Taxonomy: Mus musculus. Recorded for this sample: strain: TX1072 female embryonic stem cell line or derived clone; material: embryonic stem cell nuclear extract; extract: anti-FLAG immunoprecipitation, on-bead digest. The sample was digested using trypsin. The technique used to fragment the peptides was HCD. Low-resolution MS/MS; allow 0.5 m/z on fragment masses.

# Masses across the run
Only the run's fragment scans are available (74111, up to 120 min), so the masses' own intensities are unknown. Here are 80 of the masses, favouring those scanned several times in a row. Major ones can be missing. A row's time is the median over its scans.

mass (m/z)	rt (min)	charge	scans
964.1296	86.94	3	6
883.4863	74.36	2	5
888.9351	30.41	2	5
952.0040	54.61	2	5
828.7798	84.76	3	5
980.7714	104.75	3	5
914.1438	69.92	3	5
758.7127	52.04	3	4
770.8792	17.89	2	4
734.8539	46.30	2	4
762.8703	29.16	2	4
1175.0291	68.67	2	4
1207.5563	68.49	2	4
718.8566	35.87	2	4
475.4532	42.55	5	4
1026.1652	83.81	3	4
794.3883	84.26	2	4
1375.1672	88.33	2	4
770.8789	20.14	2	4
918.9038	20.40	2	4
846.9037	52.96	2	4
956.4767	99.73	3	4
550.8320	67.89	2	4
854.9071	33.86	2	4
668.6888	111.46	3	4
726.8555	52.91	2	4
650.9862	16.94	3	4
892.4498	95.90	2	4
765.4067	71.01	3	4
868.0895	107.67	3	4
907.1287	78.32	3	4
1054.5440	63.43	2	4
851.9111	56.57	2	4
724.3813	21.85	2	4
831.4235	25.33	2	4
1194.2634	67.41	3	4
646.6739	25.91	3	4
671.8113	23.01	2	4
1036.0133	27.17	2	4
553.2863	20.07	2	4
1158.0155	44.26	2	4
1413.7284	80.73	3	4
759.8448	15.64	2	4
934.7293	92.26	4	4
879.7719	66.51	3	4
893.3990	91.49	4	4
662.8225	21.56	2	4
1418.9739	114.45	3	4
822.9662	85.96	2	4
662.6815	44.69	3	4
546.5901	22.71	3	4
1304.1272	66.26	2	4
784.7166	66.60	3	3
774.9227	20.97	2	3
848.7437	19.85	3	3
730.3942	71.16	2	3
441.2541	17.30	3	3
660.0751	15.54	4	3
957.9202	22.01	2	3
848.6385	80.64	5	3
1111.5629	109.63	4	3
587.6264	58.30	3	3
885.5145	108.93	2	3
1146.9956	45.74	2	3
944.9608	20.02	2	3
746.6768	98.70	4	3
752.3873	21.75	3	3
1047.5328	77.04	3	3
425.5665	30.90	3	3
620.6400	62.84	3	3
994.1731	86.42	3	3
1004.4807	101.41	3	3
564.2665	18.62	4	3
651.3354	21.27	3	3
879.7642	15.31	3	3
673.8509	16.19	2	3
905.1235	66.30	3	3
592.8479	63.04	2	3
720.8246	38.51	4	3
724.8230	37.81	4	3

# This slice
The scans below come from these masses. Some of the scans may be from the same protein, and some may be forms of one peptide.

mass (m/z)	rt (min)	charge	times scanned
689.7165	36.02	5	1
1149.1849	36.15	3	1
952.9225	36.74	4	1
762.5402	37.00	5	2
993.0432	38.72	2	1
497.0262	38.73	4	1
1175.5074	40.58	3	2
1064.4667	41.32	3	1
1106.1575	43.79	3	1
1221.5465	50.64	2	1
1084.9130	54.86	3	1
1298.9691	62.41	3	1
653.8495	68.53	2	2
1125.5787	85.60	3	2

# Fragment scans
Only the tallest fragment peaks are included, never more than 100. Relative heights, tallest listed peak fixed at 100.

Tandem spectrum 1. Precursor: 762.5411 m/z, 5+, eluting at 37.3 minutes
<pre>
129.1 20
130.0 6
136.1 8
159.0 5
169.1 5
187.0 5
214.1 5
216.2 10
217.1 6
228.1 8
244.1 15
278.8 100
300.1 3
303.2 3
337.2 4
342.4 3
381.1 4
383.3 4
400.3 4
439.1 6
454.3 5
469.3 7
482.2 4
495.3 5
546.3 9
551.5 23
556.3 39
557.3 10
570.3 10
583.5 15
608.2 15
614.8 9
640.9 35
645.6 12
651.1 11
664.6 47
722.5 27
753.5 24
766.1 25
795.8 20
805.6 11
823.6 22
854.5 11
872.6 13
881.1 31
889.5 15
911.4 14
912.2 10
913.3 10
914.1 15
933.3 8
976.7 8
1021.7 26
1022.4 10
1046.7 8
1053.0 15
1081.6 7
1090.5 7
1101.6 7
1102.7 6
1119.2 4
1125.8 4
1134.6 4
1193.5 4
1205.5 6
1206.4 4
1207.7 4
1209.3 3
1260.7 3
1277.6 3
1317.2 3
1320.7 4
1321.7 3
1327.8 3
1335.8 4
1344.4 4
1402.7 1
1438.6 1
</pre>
Candidate: KVQIPVSHPDPEPVS(ph)DNEDDSYDEEVHDPRAGR, high, 90%
Source protein: Tight junction protein 1 (Tjp1, P39447)
Marked peaks: 136.1 (imm Y); 214.1 (y2-H2O); 228.1 (b2); 278.8 (y5^2); 303.2 (y3); 454.3 (y8^2); 469.3 (b4); 551.5 (b10^2); 556.3 (y5); 557.3 (y5 13C); 570.3 (b16-H3PO4^3); 583.5 (y10^2); 608.2 (b17-H3PO4^3); 640.9 (b17^3 or y11^2); 664.6 (b12^2); 722.5 (y12^2 or b19^3); 766.1 (y13^2); 795.8 (y20^3); 823.6 (y14^2); 854.5 (b16-H3PO4^2); 872.6 (b8-NH3); 881.1 (y15^2); 889.5 (b8); 911.4 (b17-H3PO4^2); 1101.6 (b10); 1102.7 (b10 13C); 1327.8 (b12); 1402.7 (b25-H3PO4^2)

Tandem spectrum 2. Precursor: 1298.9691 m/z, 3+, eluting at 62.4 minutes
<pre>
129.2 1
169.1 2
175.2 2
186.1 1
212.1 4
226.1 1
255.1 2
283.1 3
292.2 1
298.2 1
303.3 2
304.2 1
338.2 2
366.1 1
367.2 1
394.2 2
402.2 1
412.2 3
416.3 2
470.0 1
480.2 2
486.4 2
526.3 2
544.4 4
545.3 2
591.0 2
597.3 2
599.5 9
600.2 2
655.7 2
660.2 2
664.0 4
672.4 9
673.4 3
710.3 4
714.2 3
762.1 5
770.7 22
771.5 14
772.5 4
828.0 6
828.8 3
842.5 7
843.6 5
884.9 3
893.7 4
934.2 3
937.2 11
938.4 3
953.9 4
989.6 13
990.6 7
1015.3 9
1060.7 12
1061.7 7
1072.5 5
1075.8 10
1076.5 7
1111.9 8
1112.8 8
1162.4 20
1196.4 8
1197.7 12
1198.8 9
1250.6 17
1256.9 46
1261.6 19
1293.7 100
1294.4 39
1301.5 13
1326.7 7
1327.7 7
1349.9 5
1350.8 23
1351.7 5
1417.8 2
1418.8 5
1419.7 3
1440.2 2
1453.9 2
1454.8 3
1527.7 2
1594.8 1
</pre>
Candidate: GGPAEGQLQENDRVAMVNGVSMDNVEHAFAVQQLRK, very high, 99%
Source protein: Tight junction protein 1 (Tjp1, P39447)
Marked peaks: 212.1 (b3); 283.1 (b4); 303.3 (y2); 412.2 (b5); 416.3 (y3); 544.4 (y4); 597.3 (b7); 599.5 (y10^2); 664.0 (y11^2); 672.4 (y5); 673.4 (y5 13C); 710.3 (b8); 762.1 (b15^2); 770.7 (y13^2); 771.5 (y6); 772.5 (y6 13C); 842.5 (y7); 893.7 (y15^2); 934.2 (b18^2); 937.2 (y16^2); 989.6 (y8); 990.6 (y8 13C); 1015.3 (y18^2); 1060.7 (y9); 1061.7 (y9 13C); 1162.4 (y31^3); 1196.4 (b12); 1197.7 (y10); 1198.8 (y10 13C); 1250.6 (b35^3); 1326.7 (y11); 1327.7 (y11 13C); 1453.9 (b28^2)

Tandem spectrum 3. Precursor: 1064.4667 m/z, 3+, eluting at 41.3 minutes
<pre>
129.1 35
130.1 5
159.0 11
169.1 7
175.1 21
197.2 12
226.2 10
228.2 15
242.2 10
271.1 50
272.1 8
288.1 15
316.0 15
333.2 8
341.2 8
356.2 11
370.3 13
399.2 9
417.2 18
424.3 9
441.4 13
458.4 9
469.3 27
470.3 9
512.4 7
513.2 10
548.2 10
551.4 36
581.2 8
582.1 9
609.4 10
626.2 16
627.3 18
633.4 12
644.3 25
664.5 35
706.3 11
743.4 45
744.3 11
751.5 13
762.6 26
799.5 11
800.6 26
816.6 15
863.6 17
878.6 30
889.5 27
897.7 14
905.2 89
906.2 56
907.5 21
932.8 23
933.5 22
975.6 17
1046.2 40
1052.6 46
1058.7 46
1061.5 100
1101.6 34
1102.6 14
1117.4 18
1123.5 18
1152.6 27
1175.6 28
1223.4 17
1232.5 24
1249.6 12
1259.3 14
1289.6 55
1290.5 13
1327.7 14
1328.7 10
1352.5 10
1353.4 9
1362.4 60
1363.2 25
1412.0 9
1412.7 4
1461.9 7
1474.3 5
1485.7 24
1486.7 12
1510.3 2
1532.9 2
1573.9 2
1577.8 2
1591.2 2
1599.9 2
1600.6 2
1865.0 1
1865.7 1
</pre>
Against scan 1, this peptide measures about 617.29 Da lighter. Recurring here: that scan's b2, b4, b8, b10, b10^2, b12 and b12^2.
Candidate: KVQIPVSHPDPEPVSDNEDDSYDEEVHD, very high, 99%
Source protein: Tight junction protein 1 (Tjp1, P39447)
Marked peaks: 228.2 (b2); 271.1 (y2); 333.2 (b6^2); 356.2 (b3); 370.3 (y3); 441.4 (a4); 469.3 (b4); 470.3 (b4 13C); 551.4 (b10^2); 664.5 (b12^2); 743.4 (y6); 744.3 (y6 13C); 762.6 (b14^2); 863.6 (b16^2); 889.5 (b8); 932.8 (y16^2); 1046.2 (y18^2); 1058.7 (precursor-H2O^3); 1101.6 (b10); 1102.6 (b10 13C); 1223.4 (y10); 1327.7 (b12); 1328.7 (b12 13C); 1352.5 (y11); 1353.4 (y11 13C); 1362.4 (y24^2); 1412.0 (b25^2)

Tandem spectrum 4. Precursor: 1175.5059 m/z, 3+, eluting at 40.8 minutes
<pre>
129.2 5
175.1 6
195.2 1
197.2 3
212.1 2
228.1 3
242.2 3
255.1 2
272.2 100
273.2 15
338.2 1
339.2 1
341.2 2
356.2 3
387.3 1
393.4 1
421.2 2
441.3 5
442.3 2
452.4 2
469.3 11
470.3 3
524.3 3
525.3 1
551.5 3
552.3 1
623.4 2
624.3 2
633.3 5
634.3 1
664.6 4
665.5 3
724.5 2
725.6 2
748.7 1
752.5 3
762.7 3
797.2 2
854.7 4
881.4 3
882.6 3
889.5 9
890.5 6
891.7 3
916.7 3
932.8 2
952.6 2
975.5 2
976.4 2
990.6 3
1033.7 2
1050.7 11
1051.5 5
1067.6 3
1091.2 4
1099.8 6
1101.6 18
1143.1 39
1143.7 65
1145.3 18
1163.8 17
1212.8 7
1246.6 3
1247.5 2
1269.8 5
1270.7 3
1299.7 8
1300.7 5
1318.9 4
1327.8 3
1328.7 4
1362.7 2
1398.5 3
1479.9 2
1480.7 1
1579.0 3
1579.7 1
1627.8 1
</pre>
Relative to scan 1, this peptide measures about 284.17 Da lighter. Recurring here: that scan's b2, b4, b8, b10, b10^2, b12 and b12^2. Shifted by that mass: that scan's y5 to 272.2 (y2 here).
Candidate: KVQIPVSHPDPEPVS(ph)DNEDDSYDEEVHDPR, high, 95%
Source protein: Tight junction protein 1 (Tjp1, P39447)
Marked peaks: 175.1 (y1); 228.1 (b2); 272.2 (y2); 356.2 (b3); 452.4 (b4-NH3); 469.3 (b4); 470.3 (b4 13C); 524.3 (y4); 525.3 (y4 13C); 551.5 (b10^2); 623.4 (y5); 664.6 (b12^2); 665.5 (b6); 724.5 (a7); 752.5 (b7); 854.7 (b16-H3PO4^2); 881.4 (y7); 889.5 (b8); 890.5 (b8 13C); 1033.7 (b19-H3PO4^2); 1050.7 (y18-H3PO4^2 or y17^2); 1091.2 (b20-H3PO4^2); 1101.6 (b10); 1143.1 (precursor-H3PO4^3); 1163.8 (y19^2 or y20-H3PO4^2); 1246.6 (y10); 1247.5 (y10 13C); 1299.7 (a12); 1327.8 (b12)

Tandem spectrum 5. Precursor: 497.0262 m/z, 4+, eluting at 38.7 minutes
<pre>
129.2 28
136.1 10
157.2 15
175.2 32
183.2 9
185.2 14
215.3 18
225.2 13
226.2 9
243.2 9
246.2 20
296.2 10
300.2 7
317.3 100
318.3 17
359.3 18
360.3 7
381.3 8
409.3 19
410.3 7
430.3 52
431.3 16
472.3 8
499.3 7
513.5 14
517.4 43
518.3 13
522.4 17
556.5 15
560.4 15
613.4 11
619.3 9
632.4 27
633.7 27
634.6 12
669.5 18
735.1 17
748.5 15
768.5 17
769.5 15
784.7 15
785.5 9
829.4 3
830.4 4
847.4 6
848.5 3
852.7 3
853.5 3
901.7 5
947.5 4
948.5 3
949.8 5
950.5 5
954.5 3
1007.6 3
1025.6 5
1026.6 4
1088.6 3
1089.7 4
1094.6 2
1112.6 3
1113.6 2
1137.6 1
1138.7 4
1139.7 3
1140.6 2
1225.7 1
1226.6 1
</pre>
Candidate: LASHIFVKEISQDSLAAR, very high, 99%
Source protein: Tight junction protein 1 (Tjp1, P39447)
Marked peaks: 157.2 (a2 or y1-H2O); 175.2 (y1); 185.2 (b2); 246.2 (y2); 300.2 (y3-NH3); 317.3 (y3); 409.3 (b4); 410.3 (b4 13C); 430.3 (y4); 431.3 (y4 13C); 499.3 (y5-H2O); 513.5 (b9^2); 517.4 (y5); 518.3 (y5 13C); 522.4 (b5); 613.4 (b11^2); 632.4 (y6); 669.5 (b6); 735.1 (b13^2); 768.5 (b7); 829.4 (y8-H2O); 830.4 (y8-NH3); 847.4 (y8); 1007.6 (b9-H2O); 1025.6 (b9); 1026.6 (b9 13C); 1089.7 (y10); 1138.7 (b10); 1139.7 (b10 13C); 1225.7 (b11)

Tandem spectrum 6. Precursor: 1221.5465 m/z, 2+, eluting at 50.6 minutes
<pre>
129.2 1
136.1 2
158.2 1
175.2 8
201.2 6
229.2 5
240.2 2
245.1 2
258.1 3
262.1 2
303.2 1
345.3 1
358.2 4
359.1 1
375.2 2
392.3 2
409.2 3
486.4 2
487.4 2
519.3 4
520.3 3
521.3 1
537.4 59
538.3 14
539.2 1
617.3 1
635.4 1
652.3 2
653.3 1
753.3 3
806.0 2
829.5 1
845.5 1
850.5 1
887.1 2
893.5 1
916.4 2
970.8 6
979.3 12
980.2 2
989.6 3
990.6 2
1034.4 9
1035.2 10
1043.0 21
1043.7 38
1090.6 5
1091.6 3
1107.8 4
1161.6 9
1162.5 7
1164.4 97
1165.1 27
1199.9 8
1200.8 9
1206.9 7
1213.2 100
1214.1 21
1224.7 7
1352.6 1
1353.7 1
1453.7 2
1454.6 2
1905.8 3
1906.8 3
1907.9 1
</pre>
Candidate: DLEQPSYRYEASSYTDQFSR, very high, 99%
Source protein: a variant or close relative of Tight junction protein 1 (Tjp1, P39447)
Marked peaks: 136.1 (imm Y); 175.2 (y1); 201.2 (a2); 229.2 (b2); 262.1 (y2); 358.2 (b3); 359.1 (b3 13C); 392.3 (y3-NH3); 409.2 (y3); 486.4 (b4); 519.3 (y4-H2O); 537.4 (y4); 538.3 (y4 13C); 753.3 (y6); 916.4 (y7); 979.3 (y16^2); 989.6 (b8); 990.6 (b8 13C); 1043.0 (y17^2); 1090.6 (y9); 1091.6 (y9 13C); 1107.8 (y18^2); 1161.6 (y10); 1162.5 (y10 13C); 1164.4 (y19^2); 1352.6 (b11); 1905.8 (b16); 1906.8 (b16 13C)

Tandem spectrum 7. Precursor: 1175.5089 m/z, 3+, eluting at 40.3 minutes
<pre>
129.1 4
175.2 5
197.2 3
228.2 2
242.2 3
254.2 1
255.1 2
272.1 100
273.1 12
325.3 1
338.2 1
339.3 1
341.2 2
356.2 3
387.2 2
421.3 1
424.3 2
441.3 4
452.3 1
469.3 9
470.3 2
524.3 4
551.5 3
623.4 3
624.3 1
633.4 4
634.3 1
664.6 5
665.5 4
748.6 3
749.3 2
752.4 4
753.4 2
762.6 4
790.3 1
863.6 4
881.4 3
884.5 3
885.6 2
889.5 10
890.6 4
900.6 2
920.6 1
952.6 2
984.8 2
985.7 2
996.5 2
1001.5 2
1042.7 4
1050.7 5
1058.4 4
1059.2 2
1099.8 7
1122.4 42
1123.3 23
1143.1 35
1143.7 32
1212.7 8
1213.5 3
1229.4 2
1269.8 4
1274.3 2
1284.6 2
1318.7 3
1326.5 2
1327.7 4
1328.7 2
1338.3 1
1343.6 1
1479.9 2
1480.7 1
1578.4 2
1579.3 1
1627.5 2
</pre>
Same precursor as scan 4. A modification may sit on another residue here, which would move the fragments between the two sites. Shared peaks include scan 4's b10^2, b12, b12^2, y1, y2, y4, y5 and y7.
Candidate: KVQIPVSHPDPEPVSDNEDDSY(ph)DEEVHDPR, low, 50%; alternatively KVQIPVSHPDPEPVSDNEDDS(ph)YDEEVHDPR, low, 45%
Source protein: Tight junction protein 1 (Tjp1, P39447)
Marked peaks (top candidate): 175.2 (y1); 228.2 (b2); 255.1 (y2-NH3); 272.1 (y2); 356.2 (b3); 387.2 (y3); 469.3 (b4); 470.3 (b4 13C); 524.3 (y4); 551.5 (b10^2); 623.4 (y5); 624.3 (y5 13C); 664.6 (b12^2); 665.5 (b6); 762.6 (b14^2); 863.6 (b16^2); 881.4 (y7); 889.5 (b8); 890.6 (b8 13C); 996.5 (y8); 1042.7 (b19^2); 1143.1 (b21^2); 1212.7 (y20^2); 1318.7 (y22^2); 1326.5 (y10); 1327.7 (b12); 1328.7 (b12 13C)

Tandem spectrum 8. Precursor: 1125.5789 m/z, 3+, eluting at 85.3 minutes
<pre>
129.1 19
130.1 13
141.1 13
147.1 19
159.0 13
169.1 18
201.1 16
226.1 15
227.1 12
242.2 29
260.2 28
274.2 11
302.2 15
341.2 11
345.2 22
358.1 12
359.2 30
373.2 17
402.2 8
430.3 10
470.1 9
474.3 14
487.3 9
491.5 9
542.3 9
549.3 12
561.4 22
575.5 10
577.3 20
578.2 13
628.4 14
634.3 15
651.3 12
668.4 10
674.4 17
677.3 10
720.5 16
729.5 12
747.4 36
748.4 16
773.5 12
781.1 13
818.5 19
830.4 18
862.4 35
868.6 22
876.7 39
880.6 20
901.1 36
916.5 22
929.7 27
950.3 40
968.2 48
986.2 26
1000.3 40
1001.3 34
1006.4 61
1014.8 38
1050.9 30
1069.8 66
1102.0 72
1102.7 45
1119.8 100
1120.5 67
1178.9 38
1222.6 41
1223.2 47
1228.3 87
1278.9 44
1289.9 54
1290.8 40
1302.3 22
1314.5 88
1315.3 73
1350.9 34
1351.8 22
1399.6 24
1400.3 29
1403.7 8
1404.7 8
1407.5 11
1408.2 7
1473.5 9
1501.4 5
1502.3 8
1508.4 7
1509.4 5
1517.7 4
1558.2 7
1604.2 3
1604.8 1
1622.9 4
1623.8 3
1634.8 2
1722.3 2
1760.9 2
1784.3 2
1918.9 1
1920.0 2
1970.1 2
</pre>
Candidate: APGFGFGIAISGGRDNPHFQ(deam)SGETSIVISDVLK, low, 60%; alternatively APGFGFGIAISGGRDNPHFQSGETSIVISDVLK as its M+1 isotope, very low, 15%; alternatively APGFGFGIAISGGRDN(deam)PHFQSGETSIVISDVLK, very low, 5%
Source protein: Tight junction protein 1 (Tjp1, P39447), if the peptide is right
Marked peaks (top candidate): 129.1 (y1-H2O); 141.1 (a2); 147.1 (y1); 169.1 (b2); 226.1 (b3); 242.2 (y2-H2O); 260.2 (y2); 341.2 (y3-H2O); 345.2 (a4); 359.2 (y3); 373.2 (b4); 402.2 (a5); 430.3 (b5); 474.3 (y4); 487.3 (y9^2); 549.3 (a6); 561.4 (y5); 577.3 (b6); 634.3 (b7); 674.4 (y6); 729.5 (b8-H2O); 747.4 (b8); 748.4 (b8 13C); 773.5 (y7); 818.5 (b9); 830.4 (b25^3); 876.7 (b18^2); 901.1 (b27^3); 929.7 (y17^2); 950.3 (b19^2); 968.2 (b29^3); 1006.4 (b30^3); 1014.8 (b20^2); 1050.9 (y30^3); 1069.8 (y31^3); 1102.0 (y32^3); 1119.8 (precursor-H2O^3); 1178.9 (y22^2); 1222.6 (y23^2); 1278.9 (y24^2); 1314.5 (y25^2); 1350.9 (b27^2); 1399.6 (y27^2 or b28-NH3^2); 1403.7 (b15); 1404.7 (b15 13C); 1473.5 (y28^2); 1502.3 (y29^2); 1517.7 (b16); 1558.2 (b31^2); 1604.2 (y31^2); 1760.9 (y16)

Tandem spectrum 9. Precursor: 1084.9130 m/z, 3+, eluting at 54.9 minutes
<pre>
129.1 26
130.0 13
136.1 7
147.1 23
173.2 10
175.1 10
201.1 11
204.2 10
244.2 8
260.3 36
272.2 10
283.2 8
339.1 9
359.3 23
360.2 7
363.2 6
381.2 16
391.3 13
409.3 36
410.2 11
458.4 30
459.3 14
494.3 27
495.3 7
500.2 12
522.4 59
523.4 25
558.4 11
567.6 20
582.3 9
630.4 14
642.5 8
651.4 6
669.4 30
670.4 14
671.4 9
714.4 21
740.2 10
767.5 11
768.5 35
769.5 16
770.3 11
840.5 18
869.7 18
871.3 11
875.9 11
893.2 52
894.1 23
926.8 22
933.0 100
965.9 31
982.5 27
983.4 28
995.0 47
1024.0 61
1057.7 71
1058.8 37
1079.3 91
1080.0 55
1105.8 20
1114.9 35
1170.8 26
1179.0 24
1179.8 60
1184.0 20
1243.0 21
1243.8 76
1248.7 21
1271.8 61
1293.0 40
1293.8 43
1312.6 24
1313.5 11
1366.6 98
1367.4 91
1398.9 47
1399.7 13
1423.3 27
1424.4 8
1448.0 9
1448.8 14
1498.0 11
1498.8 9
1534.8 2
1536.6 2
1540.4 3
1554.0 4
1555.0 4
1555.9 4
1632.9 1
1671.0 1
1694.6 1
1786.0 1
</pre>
Against scan 5, the neutral mass is about 1267.64 Da heavier. The peaks in common include that scan's b4, b5, b6 and b7.
Candidate: LASHIFVKEISQDSLAARDGNIQEGDVVLK, very high, 99%
Source protein: Tight junction protein 1 (Tjp1, P39447)
Marked peaks: 129.1 (y1-H2O); 147.1 (y1); 244.2 (a3); 260.3 (y2); 272.2 (b3); 359.3 (y3); 360.2 (y3 13C); 381.2 (a4); 391.3 (b4-H2O); 409.3 (b4); 410.2 (b4 13C); 458.4 (y4); 494.3 (a5); 522.4 (b5); 523.4 (b5 13C); 630.4 (y6); 651.4 (b6-H2O); 669.4 (b6); 670.4 (b6 13C); 768.5 (b7); 769.5 (b7 13C); 840.5 (y16-H2O^2); 893.2 (y17^2); 965.9 (b27^3); 995.0 (y27^3); 1024.0 (y28^3); 1079.3 (precursor-H2O^3); 1105.8 (y21-H2O^2); 1114.9 (y21^2); 1179.0 (y22^2); 1184.0 (b22^2); 1293.0 (y24^2); 1312.6 (b24^2); 1366.6 (y25^2); 1448.0 (b27^2); 1534.8 (y28^2); 1554.0 (b29^2); 1555.9 (b14)

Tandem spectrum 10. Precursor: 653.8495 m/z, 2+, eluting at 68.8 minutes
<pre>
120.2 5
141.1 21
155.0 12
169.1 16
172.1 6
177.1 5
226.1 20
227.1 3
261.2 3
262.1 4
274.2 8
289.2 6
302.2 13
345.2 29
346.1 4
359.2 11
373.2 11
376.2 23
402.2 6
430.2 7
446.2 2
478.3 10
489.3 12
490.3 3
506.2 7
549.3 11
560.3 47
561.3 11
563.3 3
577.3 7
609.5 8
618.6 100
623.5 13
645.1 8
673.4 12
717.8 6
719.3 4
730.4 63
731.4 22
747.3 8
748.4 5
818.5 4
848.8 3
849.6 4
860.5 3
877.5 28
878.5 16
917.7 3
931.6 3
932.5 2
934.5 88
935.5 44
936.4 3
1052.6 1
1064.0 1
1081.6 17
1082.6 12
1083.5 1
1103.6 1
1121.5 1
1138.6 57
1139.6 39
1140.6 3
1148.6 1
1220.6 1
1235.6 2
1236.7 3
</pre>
Candidate: APGFGFGIAISGGR, very high, 99%
Source protein: Tight junction protein 1 (Tjp1, P39447)
Marked peaks: 120.2 (imm F); 141.1 (a2); 169.1 (b2); 226.1 (b3); 289.2 (y3); 345.2 (a4); 359.2 (y4-NH3); 373.2 (b4); 376.2 (y4); 402.2 (a5); 430.2 (b5); 489.3 (y5); 490.3 (y5 13C); 549.3 (a6); 560.3 (y6); 561.3 (y6 13C); 577.3 (b6); 618.6 (y13^2); 645.1 (precursor-H2O^2); 673.4 (y7); 719.3 (a8); 730.4 (y8); 731.4 (y8 13C); 747.3 (b8); 748.4 (b8 13C); 818.5 (b9); 860.5 (y9-NH3); 877.5 (y9); 878.5 (y9 13C); 931.6 (b10); 932.5 (b10 13C); 934.5 (y10); 935.5 (y10 13C); 1081.6 (y11); 1082.6 (y11 13C); 1138.6 (y12); 1139.6 (y12 13C); 1235.6 (y13)

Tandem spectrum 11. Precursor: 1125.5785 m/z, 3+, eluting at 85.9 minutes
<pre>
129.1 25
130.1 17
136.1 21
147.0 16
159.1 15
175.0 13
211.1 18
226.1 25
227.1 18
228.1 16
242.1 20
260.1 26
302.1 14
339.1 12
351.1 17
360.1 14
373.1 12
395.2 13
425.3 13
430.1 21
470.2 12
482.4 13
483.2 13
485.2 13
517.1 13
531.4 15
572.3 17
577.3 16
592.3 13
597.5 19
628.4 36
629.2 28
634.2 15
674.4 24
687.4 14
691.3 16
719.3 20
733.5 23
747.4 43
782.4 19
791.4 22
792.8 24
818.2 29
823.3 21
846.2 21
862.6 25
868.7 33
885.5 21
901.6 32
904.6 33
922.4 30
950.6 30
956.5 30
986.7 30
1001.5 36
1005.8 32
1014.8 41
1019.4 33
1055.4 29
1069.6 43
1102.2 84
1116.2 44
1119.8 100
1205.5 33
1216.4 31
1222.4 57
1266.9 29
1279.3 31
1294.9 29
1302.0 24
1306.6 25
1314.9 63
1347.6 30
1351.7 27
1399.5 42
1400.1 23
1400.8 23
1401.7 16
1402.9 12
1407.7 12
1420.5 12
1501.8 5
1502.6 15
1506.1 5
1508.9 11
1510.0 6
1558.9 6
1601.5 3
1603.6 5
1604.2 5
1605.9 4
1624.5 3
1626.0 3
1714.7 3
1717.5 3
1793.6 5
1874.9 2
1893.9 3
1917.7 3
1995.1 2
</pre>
Relative to scan 10, this peptide measures about 2068.03 Da heavier. Shared peaks include scan 10's b3, b4, b5, b6, b8 and b9.
Candidate: APGFGFGIAISGGRDN(deam)PHFQSGETSIVISDVLK, low, 60%; alternatively APGFGFGIAISGGRDNPHFQ(deam)SGETSIVISDVLK, very low, 20%
Source protein: Tight junction protein 1 (Tjp1, P39447), if the peptide is right
Marked peaks (top candidate): 129.1 (y1-H2O); 147.0 (y1); 226.1 (b3); 242.1 (y2-H2O); 260.1 (y2); 373.1 (b4); 430.1 (b5); 577.3 (b6); 634.2 (b7); 674.4 (y6); 747.4 (b8); 818.2 (b9); 901.6 (b27^3); 950.6 (b19^2); 956.5 (y9-NH3); 986.7 (y18^2); 1001.5 (y29^3); 1005.8 (b20-H2O^2); 1014.8 (b20^2); 1069.6 (y31^3); 1102.2 (y32^3); 1119.8 (precursor-H2O^3); 1222.4 (y23^2); 1279.3 (y24^2); 1302.0 (b26^2); 1314.9 (y25^2); 1347.6 (y13); 1399.5 (y27^2); 1407.7 (b28^2); 1508.9 (b30^2); 1603.6 (y31^2)

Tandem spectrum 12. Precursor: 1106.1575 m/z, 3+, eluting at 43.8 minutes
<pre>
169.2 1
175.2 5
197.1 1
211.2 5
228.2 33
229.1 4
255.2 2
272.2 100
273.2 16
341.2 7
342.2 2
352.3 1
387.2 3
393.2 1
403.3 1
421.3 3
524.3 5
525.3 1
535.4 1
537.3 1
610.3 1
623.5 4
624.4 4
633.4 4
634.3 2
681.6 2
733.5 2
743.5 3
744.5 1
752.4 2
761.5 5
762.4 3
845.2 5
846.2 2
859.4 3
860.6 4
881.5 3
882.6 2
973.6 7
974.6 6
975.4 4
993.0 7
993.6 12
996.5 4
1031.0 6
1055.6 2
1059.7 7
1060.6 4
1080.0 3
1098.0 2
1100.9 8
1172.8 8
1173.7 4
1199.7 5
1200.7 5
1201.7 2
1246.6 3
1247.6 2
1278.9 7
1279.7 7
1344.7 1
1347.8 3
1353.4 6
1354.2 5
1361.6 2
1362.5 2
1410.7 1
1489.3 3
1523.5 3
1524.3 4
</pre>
Against scan 4, the neutral mass is about 208.05 Da lighter. Recurring here: scan 4's y1, y2, y4, y5, y7 and y10.
Candidate: VQIPVSHPDPEPVSDNEDDSYDEEVHDPR, very high, 99%
Source protein: Tight junction protein 1 (Tjp1, P39447)
Marked peaks: 175.2 (y1); 211.2 (b2-NH3); 228.2 (b2); 272.2 (y2); 341.2 (b3); 387.2 (y3); 421.3 (b4-NH3); 524.3 (y4); 525.3 (y4 13C); 623.5 (y5); 743.5 (b7-H2O); 752.4 (y6); 761.5 (b7); 762.4 (b7 13C); 860.6 (y14^2); 881.5 (y7); 882.6 (y7 13C); 973.6 (b9); 996.5 (y8); 1059.7 (y18^2); 1199.7 (b11); 1200.7 (b11 13C); 1246.6 (y10); 1247.6 (y10 13C); 1347.8 (b24^2); 1361.6 (y11); 1362.5 (y11 13C)

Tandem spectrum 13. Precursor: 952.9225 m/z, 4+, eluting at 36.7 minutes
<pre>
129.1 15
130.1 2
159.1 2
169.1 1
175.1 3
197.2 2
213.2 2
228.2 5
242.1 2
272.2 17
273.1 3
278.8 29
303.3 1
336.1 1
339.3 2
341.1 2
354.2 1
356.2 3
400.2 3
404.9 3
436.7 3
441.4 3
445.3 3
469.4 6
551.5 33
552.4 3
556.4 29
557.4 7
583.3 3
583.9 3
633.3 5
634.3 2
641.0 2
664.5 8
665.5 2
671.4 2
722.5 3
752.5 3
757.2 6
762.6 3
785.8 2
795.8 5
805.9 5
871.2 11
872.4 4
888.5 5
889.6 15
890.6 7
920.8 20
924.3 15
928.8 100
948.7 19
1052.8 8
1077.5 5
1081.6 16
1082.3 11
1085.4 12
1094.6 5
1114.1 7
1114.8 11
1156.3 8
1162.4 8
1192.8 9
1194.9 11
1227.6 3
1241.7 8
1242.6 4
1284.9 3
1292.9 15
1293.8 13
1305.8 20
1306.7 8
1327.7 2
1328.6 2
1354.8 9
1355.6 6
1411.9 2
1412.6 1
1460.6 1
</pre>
Candidate: unassigned

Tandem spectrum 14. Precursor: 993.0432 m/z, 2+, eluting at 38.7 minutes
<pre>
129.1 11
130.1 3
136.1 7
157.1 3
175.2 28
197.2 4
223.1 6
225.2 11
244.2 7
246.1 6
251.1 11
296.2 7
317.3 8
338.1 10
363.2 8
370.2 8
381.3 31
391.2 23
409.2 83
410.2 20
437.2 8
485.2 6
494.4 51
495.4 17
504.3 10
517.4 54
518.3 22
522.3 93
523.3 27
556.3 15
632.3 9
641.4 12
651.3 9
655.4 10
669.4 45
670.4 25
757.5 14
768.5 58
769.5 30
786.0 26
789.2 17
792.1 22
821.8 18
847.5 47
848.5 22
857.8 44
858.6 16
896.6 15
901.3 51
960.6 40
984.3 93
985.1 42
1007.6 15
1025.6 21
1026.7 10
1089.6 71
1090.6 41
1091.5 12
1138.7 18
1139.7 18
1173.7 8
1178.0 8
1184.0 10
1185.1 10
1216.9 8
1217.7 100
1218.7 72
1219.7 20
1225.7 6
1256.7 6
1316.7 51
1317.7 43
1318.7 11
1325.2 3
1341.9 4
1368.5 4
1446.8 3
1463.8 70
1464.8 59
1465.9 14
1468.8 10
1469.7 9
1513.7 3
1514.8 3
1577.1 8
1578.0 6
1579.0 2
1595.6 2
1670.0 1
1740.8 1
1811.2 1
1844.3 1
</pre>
Same neutral mass as scan 5, at another charge and at about the same time. Recurring here: scan 5's b11, y1, y2, y3, y5, y6, y8 and y10.
Candidate: LASHIFVKEISQDSLAAR, very high, 99%
Source protein: Tight junction protein 1 (Tjp1, P39447)
Marked peaks: 175.2 (y1); 244.2 (a3); 246.1 (y2); 317.3 (y3); 381.3 (a4); 391.2 (b4-H2O); 409.2 (b4); 410.2 (b4 13C); 494.4 (a5); 504.3 (b5-H2O); 517.4 (y5); 518.3 (y5 13C); 522.3 (b5); 523.3 (b5 13C); 632.3 (y6); 641.4 (a6); 651.3 (b6-H2O); 669.4 (b6); 670.4 (b6 13C); 768.5 (b7); 769.5 (b7 13C); 789.2 (y14^2); 847.5 (y8); 848.5 (y8 13C); 857.8 (y15^2); 896.6 (b8); 901.3 (y16^2); 960.6 (y9); 984.3 (precursor-H2O^2); 1007.6 (b9-H2O); 1025.6 (b9); 1026.7 (b9 13C); 1089.6 (y10); 1090.6 (y10 13C); 1138.7 (b10); 1217.7 (y11); 1218.7 (y11 13C); 1225.7 (b11); 1316.7 (y12); 1317.7 (y12 13C); 1446.8 (y13-NH3); 1463.8 (y13); 1464.8 (y13 13C); 1468.8 (b13); 1469.7 (b13 13C)

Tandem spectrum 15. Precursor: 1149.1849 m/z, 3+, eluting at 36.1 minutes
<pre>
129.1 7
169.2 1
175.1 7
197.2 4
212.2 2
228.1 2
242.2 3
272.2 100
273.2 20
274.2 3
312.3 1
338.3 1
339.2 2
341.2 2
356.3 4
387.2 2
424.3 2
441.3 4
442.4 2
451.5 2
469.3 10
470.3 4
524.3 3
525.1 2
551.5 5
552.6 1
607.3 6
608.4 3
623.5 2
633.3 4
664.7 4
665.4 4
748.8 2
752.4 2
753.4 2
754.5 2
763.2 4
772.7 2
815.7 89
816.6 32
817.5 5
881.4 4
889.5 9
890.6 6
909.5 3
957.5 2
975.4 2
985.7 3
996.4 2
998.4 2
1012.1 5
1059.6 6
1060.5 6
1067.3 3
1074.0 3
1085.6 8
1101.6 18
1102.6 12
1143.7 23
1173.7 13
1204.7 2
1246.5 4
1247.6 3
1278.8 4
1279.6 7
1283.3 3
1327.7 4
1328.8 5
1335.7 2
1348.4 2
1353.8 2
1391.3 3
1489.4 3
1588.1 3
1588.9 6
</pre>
Candidate: KVQIPVSHPDPEPVSDN(deam)EDDSYDEEVHDPR, low, 40%; alternatively KVQIPVSHPDPEPVSDNEDDSYDEEVHDPR as its M+1 isotope, very low, 15%
Source protein: Tight junction protein 1 (Tjp1, P39447), if the peptide is right
Marked peaks (top candidate): 175.1 (y1); 228.1 (b2); 272.2 (y2); 356.3 (b3); 387.2 (y3); 469.3 (b4); 470.3 (b4 13C); 524.3 (y4); 881.4 (y7); 889.5 (b8); 890.6 (b8 13C); 996.4 (y8); 1085.6 (b29-NH3^3 or b29-H2O^3); 1101.6 (b10); 1102.6 (b10 13C); 1246.5 (y10); 1247.6 (y10 13C); 1327.7 (b12); 1391.3 (y24^2); 1489.4 (y26^2)

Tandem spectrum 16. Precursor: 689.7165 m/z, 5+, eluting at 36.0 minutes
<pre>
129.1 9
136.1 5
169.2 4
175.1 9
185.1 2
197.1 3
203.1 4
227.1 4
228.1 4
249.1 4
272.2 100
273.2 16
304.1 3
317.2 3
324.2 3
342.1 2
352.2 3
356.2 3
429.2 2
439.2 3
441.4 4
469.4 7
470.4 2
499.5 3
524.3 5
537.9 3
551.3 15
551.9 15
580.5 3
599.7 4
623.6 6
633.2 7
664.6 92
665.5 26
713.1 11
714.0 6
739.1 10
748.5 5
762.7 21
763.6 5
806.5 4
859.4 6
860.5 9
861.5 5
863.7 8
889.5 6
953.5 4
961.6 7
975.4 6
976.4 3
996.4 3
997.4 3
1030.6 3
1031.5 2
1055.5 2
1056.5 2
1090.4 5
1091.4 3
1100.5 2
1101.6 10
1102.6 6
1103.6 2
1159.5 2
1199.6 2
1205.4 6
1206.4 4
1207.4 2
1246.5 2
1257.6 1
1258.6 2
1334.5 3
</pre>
Compared with scan 4, this peptide measures about 79.95 Da lighter. Recurring here: that scan's b8, b10, b10^2, b12^2, y1, y2, y4 and y10.
Candidate: KVQIPVSHPDPEPVSDNEDDSYDEEVHDPR, very high, 99%
Source protein: Tight junction protein 1 (Tjp1, P39447)
Marked peaks: 136.1 (imm Y); 175.1 (y1); 228.1 (b2); 272.2 (y2); 356.2 (b3); 469.4 (b4); 470.4 (b4 13C); 524.3 (y4); 551.3 (b10^2); 664.6 (b12^2); 713.1 (b13^2); 739.1 (y12^2); 762.7 (b14^2 or b21^3); 860.5 (y14^2); 863.7 (b16^2); 889.5 (b8); 961.6 (y16^2); 996.4 (y8); 997.4 (y8 13C); 1101.6 (b10); 1102.6 (b10 13C); 1159.5 (y9); 1246.5 (y10)

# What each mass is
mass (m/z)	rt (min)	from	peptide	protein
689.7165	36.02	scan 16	KVQIPVSHPDPEPVSDNEDDSYDEEVHDPR	Tjp1
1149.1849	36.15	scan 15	KVQIPVSHPDPEPVSDN(deam)EDDSYDEEVHDPR (only a guess)	Tjp1, if the peptide is right
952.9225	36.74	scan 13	unknown	-
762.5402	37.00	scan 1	KVQIPVSHPDPEPVS(ph)DNEDDSYDEEVHDPRAGR	Tjp1
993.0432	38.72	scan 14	LASHIFVKEISQDSLAAR	Tjp1
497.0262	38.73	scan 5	LASHIFVKEISQDSLAAR	Tjp1
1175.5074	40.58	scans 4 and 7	KVQIPVSHPDPEPVS(ph)DNEDDSYDEEVHDPR	Tjp1
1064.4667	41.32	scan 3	KVQIPVSHPDPEPVSDNEDDSYDEEVHD	Tjp1
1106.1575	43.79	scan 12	VQIPVSHPDPEPVSDNEDDSYDEEVHDPR	Tjp1
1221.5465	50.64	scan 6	DLEQPSYRYEASSYTDQFSR	a variant or close relative of Tjp1
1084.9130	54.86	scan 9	LASHIFVKEISQDSLAARDGNIQEGDVVLK	Tjp1
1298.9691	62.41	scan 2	GGPAEGQLQENDRVAMVNGVSMDNVEHAFAVQQLRK	Tjp1
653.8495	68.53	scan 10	APGFGFGIAISGGR	Tjp1
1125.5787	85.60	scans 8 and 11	APGFGFGIAISGGRDN(deam)PHFQSGETSIVISDVLK (uncertain)	Tjp1, if the peptide is right

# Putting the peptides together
- Scans 1, 2, 3, 4, 5, 6, 7, 9, 10, 12, 14 and 16: 9 peptides of Tight junction protein 1 (Tjp1, P39447) or of its close relatives. Scans 8, 11 and 15 may belong here too.